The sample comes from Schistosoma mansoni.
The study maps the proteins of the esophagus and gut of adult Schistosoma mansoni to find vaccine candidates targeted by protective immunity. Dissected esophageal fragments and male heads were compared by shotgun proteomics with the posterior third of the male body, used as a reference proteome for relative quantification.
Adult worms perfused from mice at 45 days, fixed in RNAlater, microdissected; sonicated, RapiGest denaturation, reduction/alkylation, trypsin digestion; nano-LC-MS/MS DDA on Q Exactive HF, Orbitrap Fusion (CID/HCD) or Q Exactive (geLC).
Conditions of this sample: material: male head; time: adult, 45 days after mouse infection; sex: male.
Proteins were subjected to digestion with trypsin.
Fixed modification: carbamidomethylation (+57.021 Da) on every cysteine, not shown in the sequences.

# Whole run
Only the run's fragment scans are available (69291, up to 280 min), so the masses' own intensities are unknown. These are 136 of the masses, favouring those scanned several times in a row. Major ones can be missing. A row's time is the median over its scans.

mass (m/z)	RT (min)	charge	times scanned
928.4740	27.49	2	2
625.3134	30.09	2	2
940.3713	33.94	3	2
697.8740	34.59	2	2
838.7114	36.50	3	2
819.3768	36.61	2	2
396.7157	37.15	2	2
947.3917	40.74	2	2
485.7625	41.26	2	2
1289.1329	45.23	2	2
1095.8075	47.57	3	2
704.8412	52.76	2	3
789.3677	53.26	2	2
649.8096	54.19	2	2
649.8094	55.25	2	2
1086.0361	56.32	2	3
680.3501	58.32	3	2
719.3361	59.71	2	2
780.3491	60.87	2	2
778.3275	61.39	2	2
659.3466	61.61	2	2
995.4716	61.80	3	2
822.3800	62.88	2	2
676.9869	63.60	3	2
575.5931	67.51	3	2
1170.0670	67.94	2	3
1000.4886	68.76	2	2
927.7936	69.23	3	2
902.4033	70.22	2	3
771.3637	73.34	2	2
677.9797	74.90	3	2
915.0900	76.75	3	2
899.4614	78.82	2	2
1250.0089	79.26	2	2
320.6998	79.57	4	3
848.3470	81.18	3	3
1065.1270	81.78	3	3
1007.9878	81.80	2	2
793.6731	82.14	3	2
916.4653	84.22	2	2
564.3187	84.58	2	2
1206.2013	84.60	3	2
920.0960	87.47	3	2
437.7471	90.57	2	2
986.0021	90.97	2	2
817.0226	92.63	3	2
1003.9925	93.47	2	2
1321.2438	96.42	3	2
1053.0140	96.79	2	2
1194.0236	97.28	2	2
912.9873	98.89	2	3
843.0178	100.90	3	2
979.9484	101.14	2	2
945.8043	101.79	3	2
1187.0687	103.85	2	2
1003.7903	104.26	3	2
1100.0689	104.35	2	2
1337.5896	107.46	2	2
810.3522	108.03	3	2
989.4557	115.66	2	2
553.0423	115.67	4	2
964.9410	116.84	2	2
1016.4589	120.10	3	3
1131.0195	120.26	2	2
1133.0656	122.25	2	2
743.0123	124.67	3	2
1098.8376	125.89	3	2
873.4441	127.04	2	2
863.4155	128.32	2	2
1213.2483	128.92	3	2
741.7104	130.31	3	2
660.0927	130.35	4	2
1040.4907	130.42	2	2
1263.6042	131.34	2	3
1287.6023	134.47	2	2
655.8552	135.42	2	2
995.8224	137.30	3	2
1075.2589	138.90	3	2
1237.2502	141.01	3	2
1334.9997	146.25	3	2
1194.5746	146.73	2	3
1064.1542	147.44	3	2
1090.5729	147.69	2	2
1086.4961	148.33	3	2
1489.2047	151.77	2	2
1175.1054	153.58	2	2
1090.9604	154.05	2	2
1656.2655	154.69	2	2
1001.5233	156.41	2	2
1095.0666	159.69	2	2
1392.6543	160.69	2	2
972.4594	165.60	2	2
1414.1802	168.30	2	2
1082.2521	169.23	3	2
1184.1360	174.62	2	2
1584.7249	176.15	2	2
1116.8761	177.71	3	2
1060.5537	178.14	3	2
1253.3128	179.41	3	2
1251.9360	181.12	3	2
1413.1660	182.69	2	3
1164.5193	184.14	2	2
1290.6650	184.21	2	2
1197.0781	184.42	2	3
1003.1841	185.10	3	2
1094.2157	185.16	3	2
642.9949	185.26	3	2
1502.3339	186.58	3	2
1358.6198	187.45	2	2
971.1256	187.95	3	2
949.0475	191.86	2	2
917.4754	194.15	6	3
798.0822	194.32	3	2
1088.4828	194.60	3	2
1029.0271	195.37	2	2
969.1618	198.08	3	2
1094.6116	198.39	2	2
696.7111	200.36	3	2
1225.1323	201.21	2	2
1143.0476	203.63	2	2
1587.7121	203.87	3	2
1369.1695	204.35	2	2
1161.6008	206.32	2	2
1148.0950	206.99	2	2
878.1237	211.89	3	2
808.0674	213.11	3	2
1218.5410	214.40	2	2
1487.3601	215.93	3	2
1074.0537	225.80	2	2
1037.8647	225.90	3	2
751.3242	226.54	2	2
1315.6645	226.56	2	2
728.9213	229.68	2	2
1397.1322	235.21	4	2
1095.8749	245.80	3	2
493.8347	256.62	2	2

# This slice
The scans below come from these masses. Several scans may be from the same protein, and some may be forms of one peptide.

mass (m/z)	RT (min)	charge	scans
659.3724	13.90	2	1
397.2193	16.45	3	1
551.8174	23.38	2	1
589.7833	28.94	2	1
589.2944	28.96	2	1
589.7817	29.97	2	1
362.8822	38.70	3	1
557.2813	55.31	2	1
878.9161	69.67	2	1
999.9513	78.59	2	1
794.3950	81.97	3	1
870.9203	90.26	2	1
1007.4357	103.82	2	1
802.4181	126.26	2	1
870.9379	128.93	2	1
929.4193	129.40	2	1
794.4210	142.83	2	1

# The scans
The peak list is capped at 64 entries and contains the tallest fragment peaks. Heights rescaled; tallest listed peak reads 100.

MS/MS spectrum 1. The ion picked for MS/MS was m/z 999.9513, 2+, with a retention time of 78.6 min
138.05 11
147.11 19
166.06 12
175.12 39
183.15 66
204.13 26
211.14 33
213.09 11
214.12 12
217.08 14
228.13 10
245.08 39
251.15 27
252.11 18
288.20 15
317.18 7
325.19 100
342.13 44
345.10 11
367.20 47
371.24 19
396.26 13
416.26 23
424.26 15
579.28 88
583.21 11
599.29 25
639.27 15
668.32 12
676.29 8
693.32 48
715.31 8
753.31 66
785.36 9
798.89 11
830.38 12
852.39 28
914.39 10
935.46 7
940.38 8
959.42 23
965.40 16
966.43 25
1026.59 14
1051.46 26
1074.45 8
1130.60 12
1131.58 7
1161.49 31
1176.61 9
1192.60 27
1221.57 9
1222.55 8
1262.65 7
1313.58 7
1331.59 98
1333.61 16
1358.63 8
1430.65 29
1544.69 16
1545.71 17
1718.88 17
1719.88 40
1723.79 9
Peptide matches:
* DEPINVGLSDEHNPDYGK [0.99]
Labelled peaks:
ion	m/z
y1+	147.11
y2+	204.13
a2+	217.08
b2+	245.08
int(PIN)	325.19
b3+	342.13
y3+	367.20
int(PINV)	424.26
y5+	579.28
b6+	668.32
y6-NH3+	676.29
y6+	693.32
y7+	830.38
y8+	959.42
y9+	1074.45
y10+	1161.49
y12-H2O+	1313.58
y12+	1331.59
y13+	1430.65
y14+	1544.69
Probably co-isolated: IHNSSNDEM(+15.99)NLGSWELVHEADGHETR, charge 3, m/z 998.44; its peaks: y1+ 175.12, b2+ 251.15, y5+ 599.29, y7+ 785.36, y8+ 914.39, y9+ 1051.46

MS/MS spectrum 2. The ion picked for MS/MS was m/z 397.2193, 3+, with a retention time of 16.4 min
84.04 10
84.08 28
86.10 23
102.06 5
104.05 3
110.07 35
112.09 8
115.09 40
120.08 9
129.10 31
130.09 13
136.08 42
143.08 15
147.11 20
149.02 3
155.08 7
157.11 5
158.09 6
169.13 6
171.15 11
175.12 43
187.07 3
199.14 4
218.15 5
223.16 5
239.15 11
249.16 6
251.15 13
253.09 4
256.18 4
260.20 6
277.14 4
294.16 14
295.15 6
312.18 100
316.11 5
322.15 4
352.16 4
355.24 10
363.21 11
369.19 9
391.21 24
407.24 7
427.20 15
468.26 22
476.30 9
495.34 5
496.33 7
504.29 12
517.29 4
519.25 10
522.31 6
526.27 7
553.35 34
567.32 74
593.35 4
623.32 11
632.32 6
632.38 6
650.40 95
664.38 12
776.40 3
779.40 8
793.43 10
Peptide matches:
* VVRPDPVDHR [0.99]
Labelled peaks:
ion	m/z
Imm-H	110.07
Imm-R-NH3	112.09
y1-H2O+	157.11
y1-NH3+	158.09
a2+	171.15
y1+	175.12
b2+	199.14
y2-NH3+	295.15
y2+	312.18
int(VDH)	352.16
b3+	355.24
int(RPD)	369.19
y3+	427.20
int(VRPD)	468.26
y4+	526.27
b5+	567.32
y5+	623.32
b6+	664.38

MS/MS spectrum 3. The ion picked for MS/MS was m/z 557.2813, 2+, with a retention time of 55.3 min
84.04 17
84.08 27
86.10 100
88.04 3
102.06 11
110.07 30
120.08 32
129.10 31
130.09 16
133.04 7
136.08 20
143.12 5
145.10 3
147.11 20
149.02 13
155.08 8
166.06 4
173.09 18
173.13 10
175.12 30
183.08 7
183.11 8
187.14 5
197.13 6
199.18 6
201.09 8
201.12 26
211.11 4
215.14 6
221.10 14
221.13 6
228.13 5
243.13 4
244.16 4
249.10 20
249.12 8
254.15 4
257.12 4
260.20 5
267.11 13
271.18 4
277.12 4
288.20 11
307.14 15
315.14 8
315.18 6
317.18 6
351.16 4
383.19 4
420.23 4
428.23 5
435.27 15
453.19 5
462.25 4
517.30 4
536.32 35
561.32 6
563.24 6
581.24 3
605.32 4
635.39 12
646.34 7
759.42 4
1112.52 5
Peptide matches:
* EHWQLLCK [0.99]
Labelled peaks:
ion	m/z
Imm-E-H2O	84.04
Imm-K-NH3	84.08
Imm-L/I	86.10
a1+	102.06
Imm-H	110.07
y1-H2O+	129.10
y1-NH3+	130.09
Imm-C(cam)	133.04
y1+	147.11
b2-H2O+	249.10
b2+	267.11
y2+	307.14
y3+	420.23
int(WQL)	428.23
b3+	453.19
b4-H2O+	563.24
b4+	581.24

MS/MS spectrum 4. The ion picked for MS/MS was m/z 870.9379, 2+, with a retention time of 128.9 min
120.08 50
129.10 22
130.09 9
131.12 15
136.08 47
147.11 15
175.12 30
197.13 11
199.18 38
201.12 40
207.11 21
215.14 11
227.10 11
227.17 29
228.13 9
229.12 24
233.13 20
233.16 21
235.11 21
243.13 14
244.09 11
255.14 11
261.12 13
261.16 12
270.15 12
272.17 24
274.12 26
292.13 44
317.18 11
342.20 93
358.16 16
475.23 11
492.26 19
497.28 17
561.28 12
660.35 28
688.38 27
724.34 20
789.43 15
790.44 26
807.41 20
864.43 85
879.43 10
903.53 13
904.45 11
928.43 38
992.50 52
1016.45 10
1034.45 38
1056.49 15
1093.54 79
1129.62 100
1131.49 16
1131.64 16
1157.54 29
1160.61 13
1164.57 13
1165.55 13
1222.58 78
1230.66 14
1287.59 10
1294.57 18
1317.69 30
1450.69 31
Peptide matches:
* LLDIETQGFYAAM(+15.99)PR [0.99]
Labelled peaks:
ion	m/z
Imm-Y	136.08
y1+	175.12
a2+	199.18
b2+	227.17
y2-NH3+	255.14
y2+	272.17
b3+	342.20
int(DIE)	358.16
y5-CH4SO+	497.28
y5+	561.28
y6-CH4SO+	660.35
y6+	724.34
y7-CH4SO+	807.41
y8-CH4SO+	864.43
y8+	928.43
y9-CH4SO+	992.50
y9+	1056.49
y10-CH4SO+	1093.54
y10+	1157.54
y11-CH4SO+	1222.58
y13-CH4SO+	1450.69

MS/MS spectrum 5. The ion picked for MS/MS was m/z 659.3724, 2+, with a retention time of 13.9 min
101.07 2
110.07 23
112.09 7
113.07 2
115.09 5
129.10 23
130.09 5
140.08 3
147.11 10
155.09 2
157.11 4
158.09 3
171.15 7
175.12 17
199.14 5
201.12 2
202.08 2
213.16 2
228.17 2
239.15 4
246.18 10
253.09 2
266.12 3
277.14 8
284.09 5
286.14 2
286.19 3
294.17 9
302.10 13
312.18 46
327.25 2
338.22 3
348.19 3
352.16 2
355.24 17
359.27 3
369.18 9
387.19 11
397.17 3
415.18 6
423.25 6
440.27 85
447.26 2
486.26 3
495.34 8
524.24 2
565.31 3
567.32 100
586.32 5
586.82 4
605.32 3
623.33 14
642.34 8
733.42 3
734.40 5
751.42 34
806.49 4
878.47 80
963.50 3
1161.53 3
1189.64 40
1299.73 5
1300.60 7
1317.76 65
Relative to scan 2, the neutral mass is about 128.09 Da heavier. Shared peaks include that scan's b2+, b3+ and b5+. Shifted by that mass: that scan's y2+ to 440.27 (y3+ here), y5+ to 751.42 (y6+ here).
Peptide matches:
* VVRPDPVDHRK [0.99]
Labelled peaks:
ion	m/z
Imm-H	110.07
Imm-R-NH3	112.09
y1-H2O+	129.10
y1-NH3+	130.09
y1+	147.11
a2+	171.15
b2+	199.14
int(DH)	253.09
y2-NH3+	286.19
int(HR)	294.17
a3+	327.25
b3-NH3+	338.22
int(VDH)	352.16
b3+	355.24
y3-NH3+	423.25
y3+	440.27
int(PDPVD)	524.24
b5+	567.32
b10++	586.32
int(PVDHR)	605.32
y6-H2O+	733.42
y6+	751.42
b8+	878.47
y8+	963.50

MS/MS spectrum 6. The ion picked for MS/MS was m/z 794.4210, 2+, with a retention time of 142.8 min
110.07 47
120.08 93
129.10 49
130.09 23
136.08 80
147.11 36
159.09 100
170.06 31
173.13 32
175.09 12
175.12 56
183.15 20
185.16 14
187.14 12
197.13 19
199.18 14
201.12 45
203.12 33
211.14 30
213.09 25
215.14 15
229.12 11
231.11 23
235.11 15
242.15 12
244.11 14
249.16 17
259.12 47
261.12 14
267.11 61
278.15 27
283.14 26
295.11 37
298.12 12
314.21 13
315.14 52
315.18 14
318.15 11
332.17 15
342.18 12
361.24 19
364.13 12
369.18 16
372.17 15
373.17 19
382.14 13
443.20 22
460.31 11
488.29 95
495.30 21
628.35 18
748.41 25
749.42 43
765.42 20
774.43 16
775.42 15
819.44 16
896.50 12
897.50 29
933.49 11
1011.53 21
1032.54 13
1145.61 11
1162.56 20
Peptide matches:
* AGWQIVNAPYPLMK [0.99]
Labelled peaks:
ion	m/z
y1-H2O+	129.10
y1-NH3+	130.09
Imm-Y	136.08
y1+	147.11
Imm-W	159.09
y2-NH3+	261.12
y2+	278.15
b3+	315.14
int(PLM)	342.18
int(GWQ)	372.17
b4+	443.20
y4+	488.29
y6+	748.41
y7+	819.44
y8+	933.49
y9+	1032.54

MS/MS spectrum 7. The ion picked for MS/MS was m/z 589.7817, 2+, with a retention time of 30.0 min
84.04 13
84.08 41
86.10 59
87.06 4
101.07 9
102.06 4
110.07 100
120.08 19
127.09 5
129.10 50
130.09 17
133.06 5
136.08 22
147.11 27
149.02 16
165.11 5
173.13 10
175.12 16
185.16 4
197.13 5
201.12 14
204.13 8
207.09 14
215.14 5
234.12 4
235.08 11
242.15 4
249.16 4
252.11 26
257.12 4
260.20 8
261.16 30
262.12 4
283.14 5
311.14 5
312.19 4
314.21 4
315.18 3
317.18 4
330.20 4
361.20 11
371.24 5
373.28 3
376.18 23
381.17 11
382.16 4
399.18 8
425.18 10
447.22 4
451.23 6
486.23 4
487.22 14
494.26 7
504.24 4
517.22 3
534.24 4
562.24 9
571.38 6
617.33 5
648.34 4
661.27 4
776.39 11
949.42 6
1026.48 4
Peptide matches:
* HNFYIQN(+0.98)GGK [0.99]
Labelled peaks:
ion	m/z
Imm-Q-NH3	84.04
Imm-K-NH3	84.08
Imm-L/I	86.10
Imm-N	87.06
Imm-Q	101.07
Imm-H	110.07
Imm-F	120.08
y1-H2O+	129.10
y1-NH3+	130.09
Imm-Y	136.08
y1+	147.11
y2+	204.13
int(NF-CO)	234.12
b2-NH3+	235.08
int(IQ)	242.15
b2+	252.11
y3+	261.16
int(NF)	262.12
int(FY-CO)	283.14
int(FY)	311.14
y4+	376.18
b3-H2O+	381.17
b3+	399.18
int(NFY)	425.18
y5-NH3+	487.22
y5+	504.24
a4+	534.24
b4+	562.24
y6+	617.33

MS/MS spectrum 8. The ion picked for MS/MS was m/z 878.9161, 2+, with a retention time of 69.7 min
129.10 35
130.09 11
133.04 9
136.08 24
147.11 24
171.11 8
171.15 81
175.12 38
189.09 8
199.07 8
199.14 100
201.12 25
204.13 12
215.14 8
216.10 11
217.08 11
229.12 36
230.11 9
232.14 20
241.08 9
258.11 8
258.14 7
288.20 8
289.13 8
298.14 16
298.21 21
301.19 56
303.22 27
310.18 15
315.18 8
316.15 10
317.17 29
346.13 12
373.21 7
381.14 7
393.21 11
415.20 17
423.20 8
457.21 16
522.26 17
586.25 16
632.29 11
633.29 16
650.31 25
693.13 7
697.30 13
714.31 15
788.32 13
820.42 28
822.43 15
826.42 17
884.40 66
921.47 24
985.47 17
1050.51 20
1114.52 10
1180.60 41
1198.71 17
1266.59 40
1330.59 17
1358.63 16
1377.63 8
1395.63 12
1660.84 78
Peptide matches:
* VVVESEETGIQEM(+15.99)YK [0.99]
Labelled peaks:
ion	m/z
y1-H2O+	129.10
y1-NH3+	130.09
Imm-Y	136.08
y1+	147.11
a2+	171.15
b2+	199.14
int(VES-H2O)	298.14
b3+	298.21
y2+	310.18
int(VES)	316.15
int(ESE)	346.13
y3-CH4SO+	393.21
y3+	457.21
y4-CH4SO+	522.26
y4+	586.25
y5-CH4SO+	650.31
y5+	714.31
y7-CH4SO+	820.42
y8-CH4SO+	921.47
y8+	985.47
y9-CH4SO+	1050.51
y9+	1114.52
y11-CH4SO+	1266.59
y11+	1330.59
y12-CH4SO+	1395.63

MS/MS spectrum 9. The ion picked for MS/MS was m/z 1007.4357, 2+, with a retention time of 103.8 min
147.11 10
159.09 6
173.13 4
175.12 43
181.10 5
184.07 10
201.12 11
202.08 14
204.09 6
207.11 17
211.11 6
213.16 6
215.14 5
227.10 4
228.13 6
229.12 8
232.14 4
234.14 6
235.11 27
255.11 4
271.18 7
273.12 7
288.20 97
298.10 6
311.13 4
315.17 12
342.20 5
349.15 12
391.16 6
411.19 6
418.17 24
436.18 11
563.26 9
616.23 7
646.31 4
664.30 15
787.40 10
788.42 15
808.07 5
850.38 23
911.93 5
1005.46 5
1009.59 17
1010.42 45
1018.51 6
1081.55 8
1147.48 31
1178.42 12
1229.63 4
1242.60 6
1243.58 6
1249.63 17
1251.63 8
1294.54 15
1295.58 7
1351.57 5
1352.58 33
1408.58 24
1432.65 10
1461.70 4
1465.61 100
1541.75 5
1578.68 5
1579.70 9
Peptide matches:
* YANSIGGGFHCWTCDIR [0.99]
Labelled peaks:
ion	m/z
Imm-W	159.09
int(SI-CO)	173.13
y1+	175.12
int(NS-H2O)	184.07
int(SI)	201.12
int(NS)	202.08
a2+	207.11
int(IGG)	228.13
int(DI)	229.12
b2+	235.11
int(ANS-H2O)	255.11
y2-NH3+	271.18
int(ANS)	273.12
y2+	288.20
int(HC)	298.10
int(NSI)	315.17
b3+	349.15
b4-H2O+	418.17
b4+	436.18
y4+	563.26
y5+	664.30
y6+	850.38
y7+	1010.42
y8+	1147.48
y9+	1294.54
y10+	1351.57
y11+	1408.58
y12+	1465.61
y13+	1578.68

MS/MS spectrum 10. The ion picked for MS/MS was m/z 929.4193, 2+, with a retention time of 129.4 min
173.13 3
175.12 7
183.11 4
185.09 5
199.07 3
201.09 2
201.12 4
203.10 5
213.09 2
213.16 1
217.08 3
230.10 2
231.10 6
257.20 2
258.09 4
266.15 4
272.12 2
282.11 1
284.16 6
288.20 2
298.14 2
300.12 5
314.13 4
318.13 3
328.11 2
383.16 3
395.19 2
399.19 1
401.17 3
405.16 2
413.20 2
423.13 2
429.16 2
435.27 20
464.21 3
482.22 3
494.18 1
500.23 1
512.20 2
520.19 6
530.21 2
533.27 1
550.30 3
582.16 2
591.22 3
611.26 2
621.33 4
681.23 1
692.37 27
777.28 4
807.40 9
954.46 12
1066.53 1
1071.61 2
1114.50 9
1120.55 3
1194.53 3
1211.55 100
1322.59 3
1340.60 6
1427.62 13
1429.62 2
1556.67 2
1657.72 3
Peptide matches:
* VTTESEPCFDAADFIR [0.99]
Labelled peaks:
ion	m/z
a2+	173.13
y1+	175.12
b2-H2O+	183.11
int(TT-H2O)	185.09
int(ES-H2O)	199.07
b2+	201.12
int(TT)	203.10
int(TE-H2O)	213.09
int(ES)	217.08
int(PC-CO)	230.10
int(TE)	231.10
int(PC)	258.09
b3-H2O+	284.16
y2+	288.20
int(TES-H2O)	300.12
int(SEP)	314.13
int(TES)	318.13
int(PCF)	405.16
b4-H2O+	413.20
int(CFD)	423.13
y3+	435.27
b5-H2O+	500.23
int(PCFD)	520.19
y4-NH3+	533.27
y4+	550.30
int(PCFDA)	591.22
y5+	621.33
y6+	692.37
y7+	807.40
y8+	954.46
y9+	1114.50
y10-NH3+	1194.53
y10+	1211.55
y11-H2O+	1322.59
y11+	1340.60
y12+	1427.62
y13+	1556.67
y14+	1657.72

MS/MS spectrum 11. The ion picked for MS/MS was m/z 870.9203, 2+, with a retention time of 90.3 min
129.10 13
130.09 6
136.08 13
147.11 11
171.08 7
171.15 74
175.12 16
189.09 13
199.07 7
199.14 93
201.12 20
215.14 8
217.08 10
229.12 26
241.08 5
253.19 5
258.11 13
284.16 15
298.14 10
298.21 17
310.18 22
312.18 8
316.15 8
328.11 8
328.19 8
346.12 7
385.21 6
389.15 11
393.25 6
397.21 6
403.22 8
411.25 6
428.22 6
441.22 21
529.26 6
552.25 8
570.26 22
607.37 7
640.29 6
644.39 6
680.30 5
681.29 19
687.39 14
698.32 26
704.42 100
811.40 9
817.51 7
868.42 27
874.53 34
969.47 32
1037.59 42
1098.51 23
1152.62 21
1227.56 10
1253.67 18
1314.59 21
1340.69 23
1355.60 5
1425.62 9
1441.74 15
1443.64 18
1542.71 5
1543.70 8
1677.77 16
Relative to scan 8, this peptide measures about 15.99 Da lighter. Shared peaks include that scan's b2+, b3+, y1+ and y2+. Shifted by that mass: that scan's y3+ to 441.22, y4+ to 570.26, y5+ to 698.32, y8+ to 969.47, y9+ to 1098.51.
Peptide matches:
* VVVESEETGIQEMYK [0.99]
Labelled peaks:
ion	m/z
y1-H2O+	129.10
y1-NH3+	130.09
Imm-Y	136.08
y1+	147.11
a2+	171.15
int(ES-CO)	189.09
int(ES-H2O)	199.07
b2+	199.14
int(VE-CO)	201.12
int(ES)	217.08
int(VE)	229.12
int(QE)	258.11
int(VES-H2O)	298.14
b3+	298.21
y2+	310.18
int(VES)	316.15
int(ESE-H2O)	328.11
int(VVE)	328.19
int(ESE)	346.12
int(QEM)	389.15
int(GIQE)	428.22
y3+	441.22
y4-H2O+	552.25
y4+	570.26
y5-H2O+	680.30
y5-NH3+	681.29
y5+	698.32
y6+	811.40
y7+	868.42
y8+	969.47
y9+	1098.51
y10+	1227.56
y11+	1314.59
y12-H2O+	1425.62
y12+	1443.64
y13+	1542.71
y13+ isotope	1543.70

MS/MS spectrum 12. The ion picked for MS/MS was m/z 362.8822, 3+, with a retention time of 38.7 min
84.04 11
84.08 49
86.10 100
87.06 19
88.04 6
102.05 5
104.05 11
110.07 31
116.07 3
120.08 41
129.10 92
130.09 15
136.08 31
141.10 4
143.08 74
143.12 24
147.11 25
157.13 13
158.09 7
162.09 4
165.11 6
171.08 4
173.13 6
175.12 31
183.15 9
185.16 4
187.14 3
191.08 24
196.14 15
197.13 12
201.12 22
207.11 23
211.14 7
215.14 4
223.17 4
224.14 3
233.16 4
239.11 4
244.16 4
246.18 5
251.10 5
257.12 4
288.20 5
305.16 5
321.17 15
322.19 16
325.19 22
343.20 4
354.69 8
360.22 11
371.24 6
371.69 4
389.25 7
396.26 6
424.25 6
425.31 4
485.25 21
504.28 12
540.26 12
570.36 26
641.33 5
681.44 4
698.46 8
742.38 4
Peptide matches:
* SMGIKPINVK [0.99]
Labelled peaks:
ion	m/z
Imm-K-NH3	84.08
Imm-L/I	86.10
Imm-N	87.06
Imm-M	104.05
y1-H2O+	129.10
y1-NH3+	130.09
y1+	147.11
a2+	191.08
y2+	246.18
int(PIN)	325.19
y3-NH3+	343.20
y3+	360.22
int(GIKP)	396.26
int(PINV)	424.25
y5+	570.36
y6+	698.46

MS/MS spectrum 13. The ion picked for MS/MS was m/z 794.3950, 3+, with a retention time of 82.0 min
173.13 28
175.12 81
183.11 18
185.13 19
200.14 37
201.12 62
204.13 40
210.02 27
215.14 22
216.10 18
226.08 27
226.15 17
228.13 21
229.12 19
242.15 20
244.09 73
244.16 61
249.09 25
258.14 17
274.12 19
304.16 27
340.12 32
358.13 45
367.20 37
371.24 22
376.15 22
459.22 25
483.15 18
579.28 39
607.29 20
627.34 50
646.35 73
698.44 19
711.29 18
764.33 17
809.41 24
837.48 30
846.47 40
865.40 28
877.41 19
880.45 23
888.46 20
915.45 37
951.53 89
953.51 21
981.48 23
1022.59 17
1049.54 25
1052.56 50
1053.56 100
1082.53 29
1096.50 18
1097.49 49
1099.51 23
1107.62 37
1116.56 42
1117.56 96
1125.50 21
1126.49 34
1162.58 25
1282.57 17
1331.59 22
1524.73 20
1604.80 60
Relative to scan 1, the neutral mass is about 382.28 Da heavier. Recurring here: scan 1's y2+, y3+, y5+ and y12+. Shifted by that mass: that scan's b2+ to 627.34 (b5+ here).
Peptide matches:
* LIRDEPINVGLSDEHNPDYGK [0.90]
Labelled peaks:
ion	m/z
y2+	204.13
y3+	367.20
y5+	579.28
b5+	627.34
y14-NH3++	764.33
b7+	837.48
b8+	951.53
b10+	1107.62
y12+	1331.59

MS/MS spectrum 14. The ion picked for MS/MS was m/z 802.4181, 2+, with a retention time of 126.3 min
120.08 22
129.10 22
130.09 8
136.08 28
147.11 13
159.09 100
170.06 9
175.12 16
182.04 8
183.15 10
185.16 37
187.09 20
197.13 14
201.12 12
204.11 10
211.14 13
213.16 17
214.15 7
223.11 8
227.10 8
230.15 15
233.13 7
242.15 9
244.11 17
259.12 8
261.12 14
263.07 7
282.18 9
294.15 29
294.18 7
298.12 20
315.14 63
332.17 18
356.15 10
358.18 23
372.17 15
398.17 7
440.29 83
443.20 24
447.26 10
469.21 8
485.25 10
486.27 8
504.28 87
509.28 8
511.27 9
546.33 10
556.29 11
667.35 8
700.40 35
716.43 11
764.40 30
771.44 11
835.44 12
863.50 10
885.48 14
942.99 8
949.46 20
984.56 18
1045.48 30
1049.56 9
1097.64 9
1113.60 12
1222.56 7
Compared with scan 6, this peptide measures about 15.99 Da heavier. Recurring here: that scan's b3+, b4+ and y1+. Moved by the same mass: scan 6's y2+ to 294.15, y4+ to 504.28, y6+ to 764.40, y7+ to 835.44.
Peptide matches:
* AGWQIVNAPYPLM(+15.99)K [0.99]
Labelled peaks:
ion	m/z
y1-H2O+	129.10
y1-NH3+	130.09
Imm-Y	136.08
y1+	147.11
Imm-W	159.09
y2-CH4SO+	230.15
y2+	294.15
b3+	315.14
int(PYP)	358.18
int(GWQ)	372.17
y4-CH4SO+	440.29
b4+	443.20
int(GWQI)	485.25
y4+	504.28
b5+	556.29
y5+	667.35
y6-CH4SO+	700.40
y6+	764.40
y7-CH4SO+	771.44
y7+	835.44
y8-CH4SO+	885.48
y9-CH4SO+	984.56

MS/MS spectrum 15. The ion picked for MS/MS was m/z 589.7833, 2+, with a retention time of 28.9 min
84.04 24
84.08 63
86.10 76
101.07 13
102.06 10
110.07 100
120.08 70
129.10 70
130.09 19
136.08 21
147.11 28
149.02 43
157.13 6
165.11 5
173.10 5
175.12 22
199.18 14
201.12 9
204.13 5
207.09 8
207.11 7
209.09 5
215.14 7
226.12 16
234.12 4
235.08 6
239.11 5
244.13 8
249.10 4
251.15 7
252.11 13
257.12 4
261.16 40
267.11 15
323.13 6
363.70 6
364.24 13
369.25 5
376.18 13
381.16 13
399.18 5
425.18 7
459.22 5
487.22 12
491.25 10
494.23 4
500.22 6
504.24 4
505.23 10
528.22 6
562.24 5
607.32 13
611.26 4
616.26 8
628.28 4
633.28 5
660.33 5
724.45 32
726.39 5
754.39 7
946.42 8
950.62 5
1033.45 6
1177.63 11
The same precursor as scan 7. Shared peaks include scan 7's b2+, b3+, b4+, y1+, y2+, y3+, y4+ and y5+.
Peptide matches:
* HNFYIQN(+0.98)GGK [0.99]
Labelled peaks:
ion	m/z
Imm-Q-NH3	84.04
Imm-K-NH3	84.08
Imm-L/I	86.10
Imm-Q	101.07
Imm-H	110.07
Imm-F	120.08
y1-H2O+	129.10
y1-NH3+	130.09
Imm-Y	136.08
y1+	147.11
y2+	204.13
b2-NH3+	235.08
y3-NH3+	244.13
b2+	252.11
y3+	261.16
y4+	376.18
b3+	399.18
int(NFY)	425.18
y5-NH3+	487.22
y5+	504.24
b4+	562.24

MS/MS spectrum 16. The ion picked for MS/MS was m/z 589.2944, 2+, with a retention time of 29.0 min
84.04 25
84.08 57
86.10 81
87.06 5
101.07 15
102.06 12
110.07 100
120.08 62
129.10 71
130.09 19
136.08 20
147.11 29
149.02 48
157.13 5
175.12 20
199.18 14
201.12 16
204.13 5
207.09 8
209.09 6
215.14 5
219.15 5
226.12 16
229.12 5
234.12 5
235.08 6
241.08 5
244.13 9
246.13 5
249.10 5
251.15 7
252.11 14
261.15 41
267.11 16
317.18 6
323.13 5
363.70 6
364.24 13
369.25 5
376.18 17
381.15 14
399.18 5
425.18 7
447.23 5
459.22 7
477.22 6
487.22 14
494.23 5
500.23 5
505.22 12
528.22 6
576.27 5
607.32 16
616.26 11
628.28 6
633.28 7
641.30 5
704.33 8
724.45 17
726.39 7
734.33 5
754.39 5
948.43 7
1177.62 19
Relative to scan 7, the neutral mass is about 0.97 Da lighter. Recurring here: that scan's b2+, b3+, y1+, y2+ and y3+.
Peptide matches:
* HNFYIQNGGK [0.90]
Labelled peaks:
ion	m/z
Imm-Q-NH3	84.04
Imm-K-NH3	84.08
Imm-L/I	86.10
Imm-N	87.06
Imm-Q	101.07
Imm-H	110.07
Imm-F	120.08
y1-H2O+	129.10
y1-NH3+	130.09
Imm-Y	136.08
y1+	147.11
y2+	204.13
b2-NH3+	235.08
y3-NH3+	244.13
b2+	252.11
y3+	261.15
b3+	399.18
int(NFY)	425.18
b7++	459.22

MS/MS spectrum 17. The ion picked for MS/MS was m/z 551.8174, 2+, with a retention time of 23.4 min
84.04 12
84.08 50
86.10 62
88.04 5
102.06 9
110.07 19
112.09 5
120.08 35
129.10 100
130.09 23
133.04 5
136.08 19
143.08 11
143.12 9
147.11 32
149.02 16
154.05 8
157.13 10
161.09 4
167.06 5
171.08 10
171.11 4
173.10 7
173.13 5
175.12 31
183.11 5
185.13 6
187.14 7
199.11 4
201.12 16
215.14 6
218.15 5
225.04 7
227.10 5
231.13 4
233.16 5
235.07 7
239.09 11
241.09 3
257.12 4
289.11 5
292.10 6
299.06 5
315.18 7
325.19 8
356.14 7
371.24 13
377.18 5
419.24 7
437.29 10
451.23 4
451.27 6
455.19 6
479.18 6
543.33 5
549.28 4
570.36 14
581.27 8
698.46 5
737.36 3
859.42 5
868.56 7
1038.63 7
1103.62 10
Against scan 12, this peptide measures about 16.00 Da heavier. Recurring here: that scan's y1+, y5+ and y6+.
Peptide matches:
* SM(+15.99)GIKPINVK [0.99]
Labelled peaks:
ion	m/z
Imm-K-NH3	84.08
Imm-L/I	86.10
y1-H2O+	129.10
y1-NH3+	130.09
y1+	147.11
b2-CH4SO+	171.08
b2+	235.07
b3+	292.10
int(PIN)	325.19
y5+	570.36
y6+	698.46
y8+	868.56

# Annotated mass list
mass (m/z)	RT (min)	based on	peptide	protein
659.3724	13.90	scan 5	VVRPDPVDHRK	Glycine amidinotransferase (A0A3Q0KNU0)
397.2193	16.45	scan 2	VVRPDPVDHR	Glycine amidinotransferase (A0A3Q0KNU0)
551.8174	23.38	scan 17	SM(+15.99)GIKPINVK	Glycine amidinotransferase (A0A3Q0KNU0)
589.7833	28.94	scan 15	HNFYIQN(+0.98)GGK	Glycine amidinotransferase (A0A3Q0KNU0)
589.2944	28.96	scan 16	HNFYIQNGGK	Glycine amidinotransferase (A0A3Q0KNU0)
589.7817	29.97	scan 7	HNFYIQN(+0.98)GGK	Glycine amidinotransferase (A0A3Q0KNU0)
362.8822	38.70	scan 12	SMGIKPINVK	Glycine amidinotransferase (A0A3Q0KNU0)
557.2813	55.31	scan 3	EHWQLLCK	Glycine amidinotransferase (A0A3Q0KNU0)
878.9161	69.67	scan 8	VVVESEETGIQEM(+15.99)YK	Glycine amidinotransferase (A0A3Q0KNU0)
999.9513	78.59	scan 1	DEPINVGLSDEHNPDYGK	Glycine amidinotransferase (A0A3Q0KNU0)
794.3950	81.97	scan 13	LIRDEPINVGLSDEHNPDYGK	Glycine amidinotransferase (A0A3Q0KNU0)
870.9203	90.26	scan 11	VVVESEETGIQEMYK	Glycine amidinotransferase (A0A3Q0KNU0)
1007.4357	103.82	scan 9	YANSIGGGFHCWTCDIR	Glycine amidinotransferase (A0A3Q0KNU0)
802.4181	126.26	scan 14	AGWQIVNAPYPLM(+15.99)K	Glycine amidinotransferase (A0A3Q0KNU0)
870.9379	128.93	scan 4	LLDIETQGFYAAM(+15.99)PR	Glycine amidinotransferase (A0A3Q0KNU0)
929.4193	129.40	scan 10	VTTESEPCFDAADFIR	Glycine amidinotransferase (A0A3Q0KNU0)
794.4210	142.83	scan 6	AGWQIVNAPYPLMK	Glycine amidinotransferase (A0A3Q0KNU0)

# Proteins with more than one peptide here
- Scans 1, 2, 3, 4, 5, 6, 7, 8, 9, 10, 11, 12, 13, 14, 15, 16 and 17: 12 peptides of Glycine amidinotransferase (A0A3Q0KNU0). These scans cover residues 85-94, 103-110, 126-136, 140-154, 207-243, 317-330, 354-378 and 381-397 of its 416 residues.